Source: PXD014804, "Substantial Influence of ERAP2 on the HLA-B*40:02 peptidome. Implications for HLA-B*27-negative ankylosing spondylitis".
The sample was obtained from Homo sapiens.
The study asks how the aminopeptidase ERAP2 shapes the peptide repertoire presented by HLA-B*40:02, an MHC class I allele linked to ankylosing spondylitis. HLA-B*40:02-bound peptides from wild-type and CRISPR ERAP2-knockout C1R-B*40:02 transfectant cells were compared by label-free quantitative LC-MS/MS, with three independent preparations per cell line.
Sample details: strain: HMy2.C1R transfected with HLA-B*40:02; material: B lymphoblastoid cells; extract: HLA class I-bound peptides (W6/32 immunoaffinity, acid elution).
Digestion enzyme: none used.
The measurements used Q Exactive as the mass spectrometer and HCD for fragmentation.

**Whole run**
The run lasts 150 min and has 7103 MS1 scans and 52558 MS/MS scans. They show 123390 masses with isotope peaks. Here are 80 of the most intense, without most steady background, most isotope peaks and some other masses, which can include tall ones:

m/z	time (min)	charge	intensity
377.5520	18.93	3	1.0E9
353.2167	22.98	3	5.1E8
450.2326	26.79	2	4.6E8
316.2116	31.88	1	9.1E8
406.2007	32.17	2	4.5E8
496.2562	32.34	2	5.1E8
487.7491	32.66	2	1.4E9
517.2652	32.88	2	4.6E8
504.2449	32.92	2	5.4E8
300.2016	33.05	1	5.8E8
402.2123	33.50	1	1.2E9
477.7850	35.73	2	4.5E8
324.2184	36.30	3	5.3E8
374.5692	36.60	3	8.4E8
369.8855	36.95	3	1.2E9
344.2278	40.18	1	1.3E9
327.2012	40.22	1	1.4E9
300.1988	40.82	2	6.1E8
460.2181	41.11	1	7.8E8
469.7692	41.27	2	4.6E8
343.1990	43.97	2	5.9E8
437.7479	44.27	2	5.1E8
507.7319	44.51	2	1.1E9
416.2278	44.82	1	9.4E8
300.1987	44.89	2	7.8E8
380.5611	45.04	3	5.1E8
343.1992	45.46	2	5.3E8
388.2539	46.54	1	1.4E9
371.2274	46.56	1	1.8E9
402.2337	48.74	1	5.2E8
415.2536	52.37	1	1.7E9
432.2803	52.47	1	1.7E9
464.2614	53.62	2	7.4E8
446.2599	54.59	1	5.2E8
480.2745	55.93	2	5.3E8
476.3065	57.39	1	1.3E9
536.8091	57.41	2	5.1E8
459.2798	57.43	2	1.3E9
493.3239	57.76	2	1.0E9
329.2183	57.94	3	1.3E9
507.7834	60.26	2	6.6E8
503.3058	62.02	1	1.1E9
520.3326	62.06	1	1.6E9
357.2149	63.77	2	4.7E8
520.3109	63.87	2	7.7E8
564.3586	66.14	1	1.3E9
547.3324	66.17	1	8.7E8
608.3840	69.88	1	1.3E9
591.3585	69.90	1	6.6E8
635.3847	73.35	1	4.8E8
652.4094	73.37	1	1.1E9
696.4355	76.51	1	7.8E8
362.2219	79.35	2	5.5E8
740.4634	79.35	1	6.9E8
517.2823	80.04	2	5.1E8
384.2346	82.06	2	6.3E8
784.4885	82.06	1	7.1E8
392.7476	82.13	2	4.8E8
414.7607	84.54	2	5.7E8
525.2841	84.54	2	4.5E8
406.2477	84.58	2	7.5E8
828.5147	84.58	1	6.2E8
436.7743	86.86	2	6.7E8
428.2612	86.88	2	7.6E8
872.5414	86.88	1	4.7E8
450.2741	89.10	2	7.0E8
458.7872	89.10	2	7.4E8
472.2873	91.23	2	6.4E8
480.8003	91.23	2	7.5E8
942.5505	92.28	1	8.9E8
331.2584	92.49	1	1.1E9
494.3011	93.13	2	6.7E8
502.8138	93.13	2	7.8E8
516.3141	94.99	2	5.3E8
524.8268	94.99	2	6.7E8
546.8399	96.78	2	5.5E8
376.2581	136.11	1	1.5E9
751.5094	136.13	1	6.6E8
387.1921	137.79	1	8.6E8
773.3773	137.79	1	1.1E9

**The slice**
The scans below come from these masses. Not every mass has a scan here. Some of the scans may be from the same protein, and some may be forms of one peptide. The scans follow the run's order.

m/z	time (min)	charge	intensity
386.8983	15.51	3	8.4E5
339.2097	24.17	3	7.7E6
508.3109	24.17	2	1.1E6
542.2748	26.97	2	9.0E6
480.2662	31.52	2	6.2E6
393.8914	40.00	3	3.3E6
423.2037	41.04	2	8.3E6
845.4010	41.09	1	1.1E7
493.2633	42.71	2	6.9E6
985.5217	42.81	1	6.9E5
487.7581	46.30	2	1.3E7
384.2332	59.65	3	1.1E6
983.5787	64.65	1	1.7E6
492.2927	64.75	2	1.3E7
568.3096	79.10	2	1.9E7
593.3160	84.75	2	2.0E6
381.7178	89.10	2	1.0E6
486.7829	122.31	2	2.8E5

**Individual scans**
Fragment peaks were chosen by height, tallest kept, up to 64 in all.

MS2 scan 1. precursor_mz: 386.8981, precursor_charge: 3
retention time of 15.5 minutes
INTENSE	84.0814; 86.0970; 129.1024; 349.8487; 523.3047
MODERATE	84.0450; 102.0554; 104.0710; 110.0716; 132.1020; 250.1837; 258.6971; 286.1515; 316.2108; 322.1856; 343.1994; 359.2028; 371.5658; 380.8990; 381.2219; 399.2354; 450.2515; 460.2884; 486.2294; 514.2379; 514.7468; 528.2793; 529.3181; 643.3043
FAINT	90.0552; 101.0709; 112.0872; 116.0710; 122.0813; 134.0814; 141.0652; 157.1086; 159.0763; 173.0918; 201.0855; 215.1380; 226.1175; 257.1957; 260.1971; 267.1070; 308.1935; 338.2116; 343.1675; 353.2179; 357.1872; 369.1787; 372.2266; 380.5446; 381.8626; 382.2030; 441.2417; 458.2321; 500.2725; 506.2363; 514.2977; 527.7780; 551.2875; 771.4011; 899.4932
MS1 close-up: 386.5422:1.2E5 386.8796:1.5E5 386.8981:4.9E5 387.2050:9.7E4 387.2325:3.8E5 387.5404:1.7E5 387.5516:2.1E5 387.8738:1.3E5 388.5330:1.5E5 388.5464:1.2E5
Best candidate: RELEDKKKI
How sure: near certain
Lower-ranked matches: none found
Peaks accounted for: {"imm(E-H2O)": 84.0450, "imm(K-NH3)": 84.0814, "imm(L/I)": 86.0970, "imm(E)": 102.0554, "imm(R-NH3)": 112.0872, "y1": 132.1020, "y4-NH3++": 250.1837, "y4++": 258.6971, "y2": 260.1971, "b2": 286.1515, "y5++": 316.2108, "int. DKK": 372.2266, "precursor-H2O+++": 380.8990, "precursor-NH3+++": 381.2219, "b3": 399.2354, "b7-H2O++": 441.2417, "b7++": 450.2515, "b8++": 514.2977, "b4": 528.2793, "b5": 643.3043, "b6": 771.4011, "b7": 899.4932}

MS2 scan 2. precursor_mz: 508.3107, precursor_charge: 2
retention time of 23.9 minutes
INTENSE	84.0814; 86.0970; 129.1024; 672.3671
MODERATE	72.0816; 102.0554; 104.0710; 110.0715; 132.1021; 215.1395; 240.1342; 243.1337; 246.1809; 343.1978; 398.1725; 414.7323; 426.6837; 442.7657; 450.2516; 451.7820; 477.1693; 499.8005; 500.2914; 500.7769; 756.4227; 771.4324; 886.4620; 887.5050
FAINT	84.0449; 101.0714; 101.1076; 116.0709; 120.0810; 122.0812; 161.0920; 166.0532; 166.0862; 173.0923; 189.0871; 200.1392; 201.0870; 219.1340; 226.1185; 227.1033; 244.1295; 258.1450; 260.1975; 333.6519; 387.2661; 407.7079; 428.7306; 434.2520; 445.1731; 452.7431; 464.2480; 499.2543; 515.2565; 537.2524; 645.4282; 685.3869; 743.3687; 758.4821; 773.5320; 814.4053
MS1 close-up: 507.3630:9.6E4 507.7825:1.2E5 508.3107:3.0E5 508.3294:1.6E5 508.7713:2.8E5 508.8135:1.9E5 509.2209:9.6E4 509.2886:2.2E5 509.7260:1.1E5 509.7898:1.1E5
Best candidate: KEKEGIAKI
How sure: very likely
Lower-ranked matches: none found
Peaks accounted for: {"imm(E-H2O)": 84.0449, "imm(K-NH3)": 84.0814, "imm(L/I)": 86.0970, "a1": 101.1076, "imm(E)": 102.0554, "y1": 132.1021, "b2-H2O": 240.1342, "b2": 258.1450, "y2": 260.1975, "b6++": 343.1978, "b8-NH3++": 434.2520, "b8++": 442.7657, "precursor-NH3++": 499.8005, "b6": 685.3869, "b7": 756.4227, "y7": 758.4821}

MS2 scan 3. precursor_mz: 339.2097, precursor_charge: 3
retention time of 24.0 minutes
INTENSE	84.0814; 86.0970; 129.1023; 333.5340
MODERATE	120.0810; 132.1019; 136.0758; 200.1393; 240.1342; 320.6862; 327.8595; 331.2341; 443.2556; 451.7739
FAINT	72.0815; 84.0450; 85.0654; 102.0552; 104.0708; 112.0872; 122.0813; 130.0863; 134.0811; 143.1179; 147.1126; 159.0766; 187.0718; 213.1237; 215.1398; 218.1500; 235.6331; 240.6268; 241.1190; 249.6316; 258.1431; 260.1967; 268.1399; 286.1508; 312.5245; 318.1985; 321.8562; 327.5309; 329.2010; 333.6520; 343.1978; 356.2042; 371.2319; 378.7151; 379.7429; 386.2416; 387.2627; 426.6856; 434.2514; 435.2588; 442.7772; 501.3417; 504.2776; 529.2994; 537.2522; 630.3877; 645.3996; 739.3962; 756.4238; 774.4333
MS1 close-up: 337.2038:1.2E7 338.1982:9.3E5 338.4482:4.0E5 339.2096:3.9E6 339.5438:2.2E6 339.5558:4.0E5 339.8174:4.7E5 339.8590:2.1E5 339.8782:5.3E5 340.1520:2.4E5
Same neutral mass as scan 2, in a different charge state and at about the same time. Recurring here: that scan's b2, b6++, b7, y1 and y2.
Best candidate: KEKEGIAKI
How sure: very likely
Lower-ranked matches: none found
Peaks accounted for: {"imm(E-H2O)": 84.0450, "imm(K-NH3)": 84.0814, "imm(L/I)": 86.0970, "imm(E)": 102.0552, "y1": 132.1019, "b2-H2O": 240.1342, "b2-NH3": 241.1190, "b4-NH3++": 249.6316, "b2": 258.1431, "y2": 260.1967, "y3": 331.2341, "precursor-NH3+++": 333.5340, "b6++": 343.1978, "y7-NH3++": 371.2319, "b7++": 378.7151, "y7++": 379.7429, "b3": 386.2416, "b8-NH3++": 434.2514, "y8-H2O++": 435.2588, "y5": 501.3417, "y6": 630.3877, "b7-NH3": 739.3962, "b7": 756.4238}

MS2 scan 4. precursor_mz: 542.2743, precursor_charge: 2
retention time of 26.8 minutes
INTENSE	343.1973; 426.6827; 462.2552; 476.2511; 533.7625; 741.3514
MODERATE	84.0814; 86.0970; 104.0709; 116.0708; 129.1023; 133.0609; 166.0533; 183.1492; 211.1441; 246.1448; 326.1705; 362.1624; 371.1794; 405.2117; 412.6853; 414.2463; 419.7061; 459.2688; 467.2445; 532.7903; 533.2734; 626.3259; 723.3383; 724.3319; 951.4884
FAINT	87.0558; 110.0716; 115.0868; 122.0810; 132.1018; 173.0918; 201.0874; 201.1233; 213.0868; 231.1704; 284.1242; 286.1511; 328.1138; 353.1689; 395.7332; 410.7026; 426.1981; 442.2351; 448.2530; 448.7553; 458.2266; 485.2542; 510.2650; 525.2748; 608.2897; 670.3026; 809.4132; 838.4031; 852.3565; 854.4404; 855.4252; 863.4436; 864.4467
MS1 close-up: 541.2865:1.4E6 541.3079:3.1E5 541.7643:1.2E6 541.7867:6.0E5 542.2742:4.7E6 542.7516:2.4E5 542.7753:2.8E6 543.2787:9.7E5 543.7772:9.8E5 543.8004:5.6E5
Best candidate: REKPDDPLN
How sure: near certain
Lower-ranked matches: none found
Peaks accounted for: {"imm(K-NH3)": 84.0814, "imm(L/I)": 86.0970, "imm(N)": 87.0558, "y1": 133.0609, "int. PL-CO": 183.1492, "int. PL": 211.1441, "int. PD": 213.0868, "y2": 246.1448, "b2": 286.1511, "y3-NH3": 326.1705, "int. PDD": 328.1138, "y3": 343.1973, "b6++": 371.1794, "b7-H2O++": 410.7026, "b3": 414.2463, "b7++": 419.7061, "y4": 458.2266, "b8-H2O++": 467.2445, "b8++": 476.2511, "precursor-H2O++": 533.2734, "precursor-NH3++": 533.7625, "b5": 626.3259, "y6": 670.3026, "b6-H2O": 723.3383, "b6-NH3": 724.3319, "b6": 741.3514, "b7": 838.4031, "b8": 951.4884}

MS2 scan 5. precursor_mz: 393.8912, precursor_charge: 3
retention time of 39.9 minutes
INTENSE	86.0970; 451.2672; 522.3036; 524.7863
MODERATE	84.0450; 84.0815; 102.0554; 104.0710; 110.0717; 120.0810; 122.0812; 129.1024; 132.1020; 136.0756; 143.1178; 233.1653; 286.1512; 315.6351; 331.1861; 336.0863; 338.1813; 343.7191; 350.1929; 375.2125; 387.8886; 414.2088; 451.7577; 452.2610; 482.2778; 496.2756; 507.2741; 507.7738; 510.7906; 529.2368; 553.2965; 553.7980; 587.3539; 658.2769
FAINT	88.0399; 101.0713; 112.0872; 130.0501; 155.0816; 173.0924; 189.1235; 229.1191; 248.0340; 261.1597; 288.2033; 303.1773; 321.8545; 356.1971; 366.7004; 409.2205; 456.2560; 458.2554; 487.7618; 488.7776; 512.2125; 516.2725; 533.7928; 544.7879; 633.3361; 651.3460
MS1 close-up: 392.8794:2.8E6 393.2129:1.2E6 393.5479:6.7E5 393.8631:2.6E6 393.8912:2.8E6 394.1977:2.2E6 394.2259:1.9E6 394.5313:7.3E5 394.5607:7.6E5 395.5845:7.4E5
Best candidate: RELGHRLEGL
How sure: near certain
Lower-ranked matches: none found
Peaks accounted for: {"imm(E-H2O)": 84.0450, "imm(L/I)": 86.0970, "imm(E)": 102.0554, "imm(H)": 110.0717, "imm(R-NH3)": 112.0872, "y1": 132.1020, "y2": 189.1235, "b2": 286.1512, "b6-NH3++": 366.7004, "b6++": 375.2125, "precursor-H2O+++": 387.8886, "b4": 456.2560, "b8-NH3++": 487.7618, "b8++": 496.2756, "b9-NH3++": 516.2725, "b9++": 524.7863, "y5": 587.3539}
Probable co-eluting peptide: REQDEAYRL (3+), giving y2 288.2033, b3 414.2088, y3 451.2672, y4 522.3036, b4 529.2368, y5 651.3460, b5 658.2769

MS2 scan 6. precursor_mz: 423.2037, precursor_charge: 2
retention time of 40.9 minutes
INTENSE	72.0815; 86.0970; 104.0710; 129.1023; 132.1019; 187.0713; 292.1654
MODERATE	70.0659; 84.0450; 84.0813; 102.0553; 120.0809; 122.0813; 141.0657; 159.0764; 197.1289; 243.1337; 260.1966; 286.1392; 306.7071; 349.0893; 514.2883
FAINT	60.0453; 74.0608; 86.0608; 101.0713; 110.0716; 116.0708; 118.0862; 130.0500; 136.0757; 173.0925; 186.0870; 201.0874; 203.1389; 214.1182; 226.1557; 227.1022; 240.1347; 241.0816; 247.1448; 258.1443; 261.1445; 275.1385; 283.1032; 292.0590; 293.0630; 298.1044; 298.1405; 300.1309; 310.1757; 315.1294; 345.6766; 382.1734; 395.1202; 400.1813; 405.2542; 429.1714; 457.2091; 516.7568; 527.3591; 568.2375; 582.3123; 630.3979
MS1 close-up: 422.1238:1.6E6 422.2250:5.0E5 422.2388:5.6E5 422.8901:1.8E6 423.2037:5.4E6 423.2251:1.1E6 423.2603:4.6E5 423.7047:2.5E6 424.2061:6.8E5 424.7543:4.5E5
Best candidate: GEVNGQEL
How sure: near certain
Lower-ranked matches: none found
Peaks accounted for: {"imm(V)": 72.0815, "imm(E-H2O)": 84.0450, "imm(L/I)": 86.0970, "imm(Q)": 101.0713, "imm(E)": 102.0553, "y1": 132.1019, "a2": 159.0764, "b2": 187.0713, "y2-H2O": 243.1337, "a3": 258.1443, "y2": 261.1445, "b3": 286.1392, "int. NGQ": 300.1309, "int. GQE": 315.1294, "b4-H2O": 382.1734, "b4": 400.1813, "int. NGQE": 429.1714, "b5": 457.2091, "b6-NH3": 568.2375}

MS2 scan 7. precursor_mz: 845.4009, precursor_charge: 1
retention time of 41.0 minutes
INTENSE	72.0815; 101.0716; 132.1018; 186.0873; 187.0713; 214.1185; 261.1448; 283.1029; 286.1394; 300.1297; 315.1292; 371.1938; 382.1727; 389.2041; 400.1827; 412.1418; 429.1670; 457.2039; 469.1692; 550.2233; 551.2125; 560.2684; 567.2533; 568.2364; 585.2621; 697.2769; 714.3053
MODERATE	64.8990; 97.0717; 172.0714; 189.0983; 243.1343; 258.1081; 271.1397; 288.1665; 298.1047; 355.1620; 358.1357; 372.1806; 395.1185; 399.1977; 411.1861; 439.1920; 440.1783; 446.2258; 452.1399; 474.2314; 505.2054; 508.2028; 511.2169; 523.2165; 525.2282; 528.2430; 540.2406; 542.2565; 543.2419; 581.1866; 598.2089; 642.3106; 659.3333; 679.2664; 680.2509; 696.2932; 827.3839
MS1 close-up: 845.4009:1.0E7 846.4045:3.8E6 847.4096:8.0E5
The same neutral mass as scan 6, in a different charge state and at about the same time. The peaks in common include that scan's b2, b3, b4, b5, y1 and y2.
Best candidate: GEVNGQEL
How sure: near certain
Lower-ranked matches: none found
Peaks accounted for: {"imm(V)": 72.0815, "imm(Q)": 101.0716, "y1": 132.1018, "int. NG": 172.0714, "int. GQ": 186.0873, "b2": 187.0713, "int. VN": 214.1185, "y2-H2O": 243.1343, "int. QE": 258.1081, "y2": 261.1448, "int. VNG": 271.1397, "b3": 286.1394, "int. NGQ": 300.1297, "int. GQE": 315.1292, "y3-H2O": 371.1938, "b4-H2O": 382.1727, "y3": 389.2041, "int. VNGQ": 399.1977, "b4": 400.1827, "b5-H2O": 439.1920, "b5-NH3": 440.1783, "y4": 446.2258, "b5": 457.2039, "y5-H2O": 542.2565, "y5-NH3": 543.2419, "y5": 560.2684, "b6-H2O": 567.2533, "b6-NH3": 568.2364, "b6": 585.2621, "y6-NH3": 642.3106, "y6": 659.3333, "b7-H2O": 696.2932, "b7-NH3": 697.2769, "b7": 714.3053, "precursor-H2O": 827.3839}

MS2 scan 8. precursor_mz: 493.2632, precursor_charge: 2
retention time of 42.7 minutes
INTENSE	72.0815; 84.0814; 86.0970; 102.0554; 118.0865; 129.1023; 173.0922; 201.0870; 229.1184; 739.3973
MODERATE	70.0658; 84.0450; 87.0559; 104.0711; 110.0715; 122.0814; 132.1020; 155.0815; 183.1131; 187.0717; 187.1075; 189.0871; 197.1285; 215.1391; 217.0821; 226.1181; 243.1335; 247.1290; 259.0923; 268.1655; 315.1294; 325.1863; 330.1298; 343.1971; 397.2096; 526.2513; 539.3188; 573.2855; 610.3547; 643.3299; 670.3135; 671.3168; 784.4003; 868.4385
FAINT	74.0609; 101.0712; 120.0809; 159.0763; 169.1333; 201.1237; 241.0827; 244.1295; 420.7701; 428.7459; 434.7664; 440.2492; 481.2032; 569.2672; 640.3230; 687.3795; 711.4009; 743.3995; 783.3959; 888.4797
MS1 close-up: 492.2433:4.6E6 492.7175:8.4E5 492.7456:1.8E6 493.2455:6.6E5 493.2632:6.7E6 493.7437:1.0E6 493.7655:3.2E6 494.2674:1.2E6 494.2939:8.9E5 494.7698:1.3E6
Best candidate: KDVPVAEEV
How sure: near certain
Lower-ranked matches: none found
Peaks accounted for: {"imm(P)": 70.0658, "imm(V)": 72.0815, "imm(E-H2O)": 84.0450, "imm(K-NH3)": 84.0814, "imm(E)": 102.0554, "y1": 118.0865, "b2-H2O": 226.1181, "y2-H2O": 229.1184, "b2": 244.1295, "y2": 247.1290, "int. PVA": 268.1655, "b3-H2O": 325.1863, "int. AEE": 330.1298, "b3": 343.1971, "int. PVAE": 397.2096, "b4": 440.2492, "int. PVAEE": 526.2513, "b5": 539.3188, "b6": 610.3547, "y6": 643.3299, "a7": 711.4009, "b7": 739.3973, "b8": 868.4385}

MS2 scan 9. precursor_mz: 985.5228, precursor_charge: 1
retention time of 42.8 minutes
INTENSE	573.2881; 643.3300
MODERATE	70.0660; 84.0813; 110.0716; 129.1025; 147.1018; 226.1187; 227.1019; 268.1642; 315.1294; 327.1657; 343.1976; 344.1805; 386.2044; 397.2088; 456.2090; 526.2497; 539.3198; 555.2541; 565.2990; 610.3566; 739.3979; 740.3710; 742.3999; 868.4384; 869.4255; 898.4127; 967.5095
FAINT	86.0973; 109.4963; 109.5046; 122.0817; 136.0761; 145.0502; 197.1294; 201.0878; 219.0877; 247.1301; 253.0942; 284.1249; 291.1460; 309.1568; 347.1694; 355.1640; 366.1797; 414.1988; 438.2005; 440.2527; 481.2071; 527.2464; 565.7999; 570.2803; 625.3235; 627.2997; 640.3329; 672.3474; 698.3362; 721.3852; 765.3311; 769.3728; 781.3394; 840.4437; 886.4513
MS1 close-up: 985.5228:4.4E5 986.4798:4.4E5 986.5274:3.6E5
The same neutral mass as scan 8, at another charge and at about the same time. Recurring here: scan 8's b3, b4, b5, b6, b7, b8, y2 and y6.
Best candidate: KDVPVAEEV
How sure: near certain
Lower-ranked matches: none found
Peaks accounted for: {"imm(P)": 70.0660, "imm(K-NH3)": 84.0813, "y2": 247.1301, "int. PVA": 268.1642, "b3": 343.1976, "int. PVAE": 397.2088, "b4": 440.2527, "int. PVAEE": 526.2497, "b5": 539.3198, "b6": 610.3566, "y6-H2O": 625.3235, "y6": 643.3300, "b7-H2O": 721.3852, "b7": 739.3979, "y7": 742.3999, "a8": 840.4437, "b8": 868.4384, "precursor-H2O": 967.5095}

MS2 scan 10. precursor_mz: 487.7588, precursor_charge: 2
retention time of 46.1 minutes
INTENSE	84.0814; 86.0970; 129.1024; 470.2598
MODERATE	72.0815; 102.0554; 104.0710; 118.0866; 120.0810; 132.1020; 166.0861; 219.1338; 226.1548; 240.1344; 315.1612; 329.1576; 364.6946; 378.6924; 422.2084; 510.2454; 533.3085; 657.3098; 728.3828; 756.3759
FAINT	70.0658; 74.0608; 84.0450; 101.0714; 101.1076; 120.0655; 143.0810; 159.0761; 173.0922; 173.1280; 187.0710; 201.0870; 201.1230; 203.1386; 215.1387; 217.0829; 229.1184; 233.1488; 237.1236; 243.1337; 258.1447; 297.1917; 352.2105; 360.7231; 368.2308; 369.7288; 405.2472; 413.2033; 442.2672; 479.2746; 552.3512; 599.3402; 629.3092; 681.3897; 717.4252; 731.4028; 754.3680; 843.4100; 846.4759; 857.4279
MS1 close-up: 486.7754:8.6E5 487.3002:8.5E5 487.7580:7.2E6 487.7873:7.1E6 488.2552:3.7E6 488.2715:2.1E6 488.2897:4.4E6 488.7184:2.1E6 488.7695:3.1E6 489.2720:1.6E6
Best candidate: SERHFVSL
How sure: near certain
Lower-ranked matches: none found
Peaks accounted for: {"imm(V)": 72.0815, "imm(E-H2O)": 84.0450, "imm(L/I)": 86.0970, "imm(E)": 102.0554, "imm(F)": 120.0810, "y1": 132.1020, "y2-H2O": 201.1230, "b2": 217.0829, "y2": 219.1338, "b5++": 329.1576, "b6++": 378.6924, "b7-H2O++": 413.2033, "b7++": 422.2084, "b4": 510.2454, "b5": 657.3098, "a6": 728.3828, "b6": 756.3759, "b7": 843.4100}

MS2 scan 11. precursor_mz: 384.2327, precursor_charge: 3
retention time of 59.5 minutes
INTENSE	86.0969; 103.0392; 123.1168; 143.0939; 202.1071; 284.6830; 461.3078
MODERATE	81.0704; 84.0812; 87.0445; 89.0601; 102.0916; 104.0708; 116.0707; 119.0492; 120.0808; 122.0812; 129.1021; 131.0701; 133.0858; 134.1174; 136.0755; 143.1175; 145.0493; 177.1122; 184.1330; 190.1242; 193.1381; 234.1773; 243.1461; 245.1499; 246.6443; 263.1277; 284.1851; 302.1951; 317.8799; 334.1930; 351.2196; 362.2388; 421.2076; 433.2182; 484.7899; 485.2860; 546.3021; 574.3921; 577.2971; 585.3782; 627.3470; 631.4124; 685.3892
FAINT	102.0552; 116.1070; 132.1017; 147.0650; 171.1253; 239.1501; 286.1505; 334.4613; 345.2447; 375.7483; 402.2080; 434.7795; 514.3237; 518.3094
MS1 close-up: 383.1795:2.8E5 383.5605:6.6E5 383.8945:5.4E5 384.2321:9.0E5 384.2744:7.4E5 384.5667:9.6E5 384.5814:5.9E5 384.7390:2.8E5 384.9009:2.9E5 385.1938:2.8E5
Best candidate: not identified

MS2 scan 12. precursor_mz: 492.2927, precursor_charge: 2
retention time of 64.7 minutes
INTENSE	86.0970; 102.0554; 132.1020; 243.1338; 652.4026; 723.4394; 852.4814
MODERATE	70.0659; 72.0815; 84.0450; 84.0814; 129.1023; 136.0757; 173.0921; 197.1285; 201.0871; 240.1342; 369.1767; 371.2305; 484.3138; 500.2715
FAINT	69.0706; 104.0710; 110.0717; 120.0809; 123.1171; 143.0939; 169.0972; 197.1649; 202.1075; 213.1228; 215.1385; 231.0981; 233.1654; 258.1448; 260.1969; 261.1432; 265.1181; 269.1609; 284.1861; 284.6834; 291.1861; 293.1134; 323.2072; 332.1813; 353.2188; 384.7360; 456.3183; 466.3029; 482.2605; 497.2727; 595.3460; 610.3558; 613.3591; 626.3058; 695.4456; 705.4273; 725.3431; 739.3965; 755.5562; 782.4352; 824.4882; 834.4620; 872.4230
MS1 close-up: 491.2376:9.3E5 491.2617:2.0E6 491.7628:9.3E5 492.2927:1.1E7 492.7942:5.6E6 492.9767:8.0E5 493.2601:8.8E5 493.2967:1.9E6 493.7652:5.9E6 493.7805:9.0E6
Best candidate: KEILPAAEI
How sure: near certain
Lower-ranked matches: none found
Peaks accounted for: {"imm(P)": 70.0659, "imm(E-H2O)": 84.0450, "imm(K-NH3)": 84.0814, "imm(L/I)": 86.0970, "imm(E)": 102.0554, "y1": 132.1020, "int. PA": 169.0972, "int. AE-CO": 173.0921, "int. AE": 201.0871, "b2-H2O": 240.1342, "y2-H2O": 243.1338, "b2": 258.1448, "y2": 261.1432, "b5++": 291.1861, "y3": 332.1813, "b3-H2O": 353.2188, "int. PAAE": 369.1767, "b3": 371.2305, "a4": 456.3183, "b4-H2O": 466.3029, "y5-H2O": 482.2605, "b4": 484.3138, "y5": 500.2715, "y6-H2O": 595.3460, "y6": 613.3591, "b6": 652.4026, "a7": 695.4456, "b7-H2O": 705.4273, "b7": 723.4394, "a8": 824.4882, "b8": 852.4814}

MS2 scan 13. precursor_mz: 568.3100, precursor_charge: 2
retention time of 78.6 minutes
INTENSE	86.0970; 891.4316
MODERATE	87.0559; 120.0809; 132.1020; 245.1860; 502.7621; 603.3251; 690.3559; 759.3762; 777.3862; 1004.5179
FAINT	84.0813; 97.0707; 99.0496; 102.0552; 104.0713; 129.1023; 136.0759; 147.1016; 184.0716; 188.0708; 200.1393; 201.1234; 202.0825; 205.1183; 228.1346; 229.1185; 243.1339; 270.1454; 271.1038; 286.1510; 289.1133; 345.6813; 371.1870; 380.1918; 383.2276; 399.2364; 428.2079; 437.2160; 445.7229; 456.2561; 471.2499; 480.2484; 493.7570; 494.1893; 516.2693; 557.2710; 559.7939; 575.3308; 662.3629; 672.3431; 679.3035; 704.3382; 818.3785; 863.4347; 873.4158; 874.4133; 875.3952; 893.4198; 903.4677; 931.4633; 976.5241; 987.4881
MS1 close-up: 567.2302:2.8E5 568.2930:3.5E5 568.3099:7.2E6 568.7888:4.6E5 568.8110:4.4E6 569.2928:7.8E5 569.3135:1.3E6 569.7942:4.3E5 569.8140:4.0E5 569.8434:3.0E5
Best candidate: RELGFSSNLL
How sure: near certain
Lower-ranked matches: none found
Peaks accounted for: {"imm(L/I)": 86.0970, "imm(N)": 87.0559, "imm(E)": 102.0552, "imm(F)": 120.0809, "y1": 132.1020, "int. SN-H2O": 184.0716, "int. NL-CO": 200.1393, "int. SN": 202.0825, "int. NL": 228.1346, "int. EL": 243.1339, "y2": 245.1860, "int. SSN-H2O": 271.1038, "b2": 286.1510, "int. SSN": 289.1133, "b6++": 345.6813, "b7-H2O++": 380.1918, "b3": 399.2364, "b8-H2O++": 437.2160, "b4": 456.2561, "b9-H2O++": 493.7570, "b9++": 502.7621, "y5-NH3": 516.2693, "precursor-NH3++": 559.7939, "a5": 575.3308, "b5": 603.3251, "a6": 662.3629, "b6-H2O": 672.3431, "b6": 690.3559, "b7-H2O": 759.3762, "b7": 777.3862, "a8": 863.4347, "b8-H2O": 873.4158, "b8-NH3": 874.4133, "b8": 891.4316, "a9": 976.5241, "b9-NH3": 987.4881, "b9": 1004.5179}

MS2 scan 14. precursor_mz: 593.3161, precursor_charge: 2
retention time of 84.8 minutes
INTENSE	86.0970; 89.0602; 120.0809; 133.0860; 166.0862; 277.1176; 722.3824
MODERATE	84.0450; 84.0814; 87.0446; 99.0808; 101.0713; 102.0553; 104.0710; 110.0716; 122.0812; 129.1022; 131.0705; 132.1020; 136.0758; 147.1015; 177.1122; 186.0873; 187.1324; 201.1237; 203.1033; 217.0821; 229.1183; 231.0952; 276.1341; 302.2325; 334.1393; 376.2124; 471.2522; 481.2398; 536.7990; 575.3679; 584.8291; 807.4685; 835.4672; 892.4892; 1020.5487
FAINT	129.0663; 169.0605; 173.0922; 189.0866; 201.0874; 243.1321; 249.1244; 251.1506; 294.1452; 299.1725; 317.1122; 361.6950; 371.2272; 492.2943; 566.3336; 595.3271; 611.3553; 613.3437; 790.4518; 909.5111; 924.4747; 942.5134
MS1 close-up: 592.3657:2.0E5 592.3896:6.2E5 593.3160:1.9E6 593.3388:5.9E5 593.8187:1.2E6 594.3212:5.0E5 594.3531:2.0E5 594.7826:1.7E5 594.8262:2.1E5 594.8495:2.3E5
Best candidate: TEIHIQIGQF
How sure: near certain
Lower-ranked matches: none found
Peaks accounted for: {"imm(E-H2O)": 84.0450, "imm(L/I)": 86.0970, "imm(Q)": 101.0713, "imm(E)": 102.0553, "imm(H)": 110.0716, "imm(F)": 120.0809, "y1": 166.0862, "int. GQ": 186.0873, "a2": 203.1033, "b2": 231.0952, "int. EI": 243.1321, "int. IH": 251.1506, "y2-H2O": 276.1341, "y2-NH3": 277.1176, "y2": 294.1452, "int. QIG": 299.1725, "y3-NH3": 334.1393, "b6++": 361.6950, "b4": 481.2398, "int. IHIQ": 492.2943, "b6": 722.3824, "a7": 807.4685, "b7": 835.4672, "b8": 892.4892, "b9": 1020.5487}

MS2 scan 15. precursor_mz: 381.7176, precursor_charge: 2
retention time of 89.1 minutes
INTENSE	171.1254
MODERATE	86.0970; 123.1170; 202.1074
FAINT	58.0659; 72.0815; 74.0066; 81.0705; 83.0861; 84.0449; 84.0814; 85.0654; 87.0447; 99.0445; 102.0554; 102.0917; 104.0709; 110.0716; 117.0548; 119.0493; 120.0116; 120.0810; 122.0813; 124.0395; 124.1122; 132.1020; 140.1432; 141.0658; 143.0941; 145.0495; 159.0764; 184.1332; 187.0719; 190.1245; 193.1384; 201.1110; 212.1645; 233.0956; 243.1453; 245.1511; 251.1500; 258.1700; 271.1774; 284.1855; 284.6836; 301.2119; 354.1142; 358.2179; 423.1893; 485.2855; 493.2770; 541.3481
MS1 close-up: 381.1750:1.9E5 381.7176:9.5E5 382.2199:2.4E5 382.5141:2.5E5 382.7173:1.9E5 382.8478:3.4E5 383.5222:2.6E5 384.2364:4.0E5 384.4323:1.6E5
Best candidate: unassigned

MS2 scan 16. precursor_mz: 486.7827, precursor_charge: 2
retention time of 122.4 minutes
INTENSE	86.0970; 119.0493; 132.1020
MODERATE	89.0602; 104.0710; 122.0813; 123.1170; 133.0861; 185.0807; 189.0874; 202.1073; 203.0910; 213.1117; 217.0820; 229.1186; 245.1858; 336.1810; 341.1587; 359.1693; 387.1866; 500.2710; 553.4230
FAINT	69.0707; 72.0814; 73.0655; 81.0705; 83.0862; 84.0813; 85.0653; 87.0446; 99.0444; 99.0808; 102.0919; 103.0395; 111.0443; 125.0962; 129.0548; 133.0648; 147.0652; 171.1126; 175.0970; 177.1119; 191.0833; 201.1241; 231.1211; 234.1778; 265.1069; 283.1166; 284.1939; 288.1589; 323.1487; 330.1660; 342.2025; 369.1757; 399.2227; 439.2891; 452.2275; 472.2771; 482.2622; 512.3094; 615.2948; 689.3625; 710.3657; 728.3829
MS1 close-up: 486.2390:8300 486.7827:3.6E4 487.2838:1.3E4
Best candidate: SELGILDLI
How sure: near certain
Lower-ranked matches: none found
Peaks accounted for: {"imm(L/I)": 86.0970, "y1": 132.1020, "a2": 189.0874, "b2": 217.0820, "y2": 245.1858, "b3": 330.1660, "y3-H2O": 342.2025, "b4-H2O": 369.1757, "b4": 387.1866, "int. GILD": 399.2227, "a5": 472.2771, "b5-H2O": 482.2622, "b5": 500.2710, "b7-H2O": 710.3657, "b7": 728.3829}

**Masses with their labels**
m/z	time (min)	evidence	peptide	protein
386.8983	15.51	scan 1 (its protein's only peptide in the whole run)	RELEDKKKI	CCDC77 (rests on one peptide)
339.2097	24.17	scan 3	KEKEGIAKI	LY75
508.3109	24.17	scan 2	KEKEGIAKI	LY75
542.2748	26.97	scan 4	REKPDDPLN	NDUFA11
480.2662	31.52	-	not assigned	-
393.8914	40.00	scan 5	RELGHRLEGL	CRLF3
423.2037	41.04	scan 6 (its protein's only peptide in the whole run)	GEVNGQEL	THAP4 (rests on one peptide)
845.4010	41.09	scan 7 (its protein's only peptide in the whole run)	GEVNGQEL	THAP4 (rests on one peptide)
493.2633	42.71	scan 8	KDVPVAEEV	AP3D1
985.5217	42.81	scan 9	KDVPVAEEV	AP3D1
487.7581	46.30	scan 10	SERHFVSL	LY75
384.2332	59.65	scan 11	not assigned	-
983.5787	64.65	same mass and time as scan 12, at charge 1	KEILPAAEI	ORC1
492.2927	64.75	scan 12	KEILPAAEI	ORC1
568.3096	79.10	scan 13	RELGFSSNLL	SELENOF
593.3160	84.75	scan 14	TEIHIQIGQF	ORC1
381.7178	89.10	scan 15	not assigned	-
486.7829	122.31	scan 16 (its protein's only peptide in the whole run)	SELGILDLI	AP3S1 (or a close relative) (rests on one peptide)

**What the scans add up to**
- Scans 2, 3 and 10: 2 peptides of Lymphocyte antigen 75 (LY75, O60449). These scans cover residues 267-275 and 1081-1088 of its 1722 residues.
- Scans 12 and 14: 2 peptides of Origin recognition complex subunit 1 (ORC1, Q13415). These scans cover residues 43-52 and 408-416 of its 861 residues.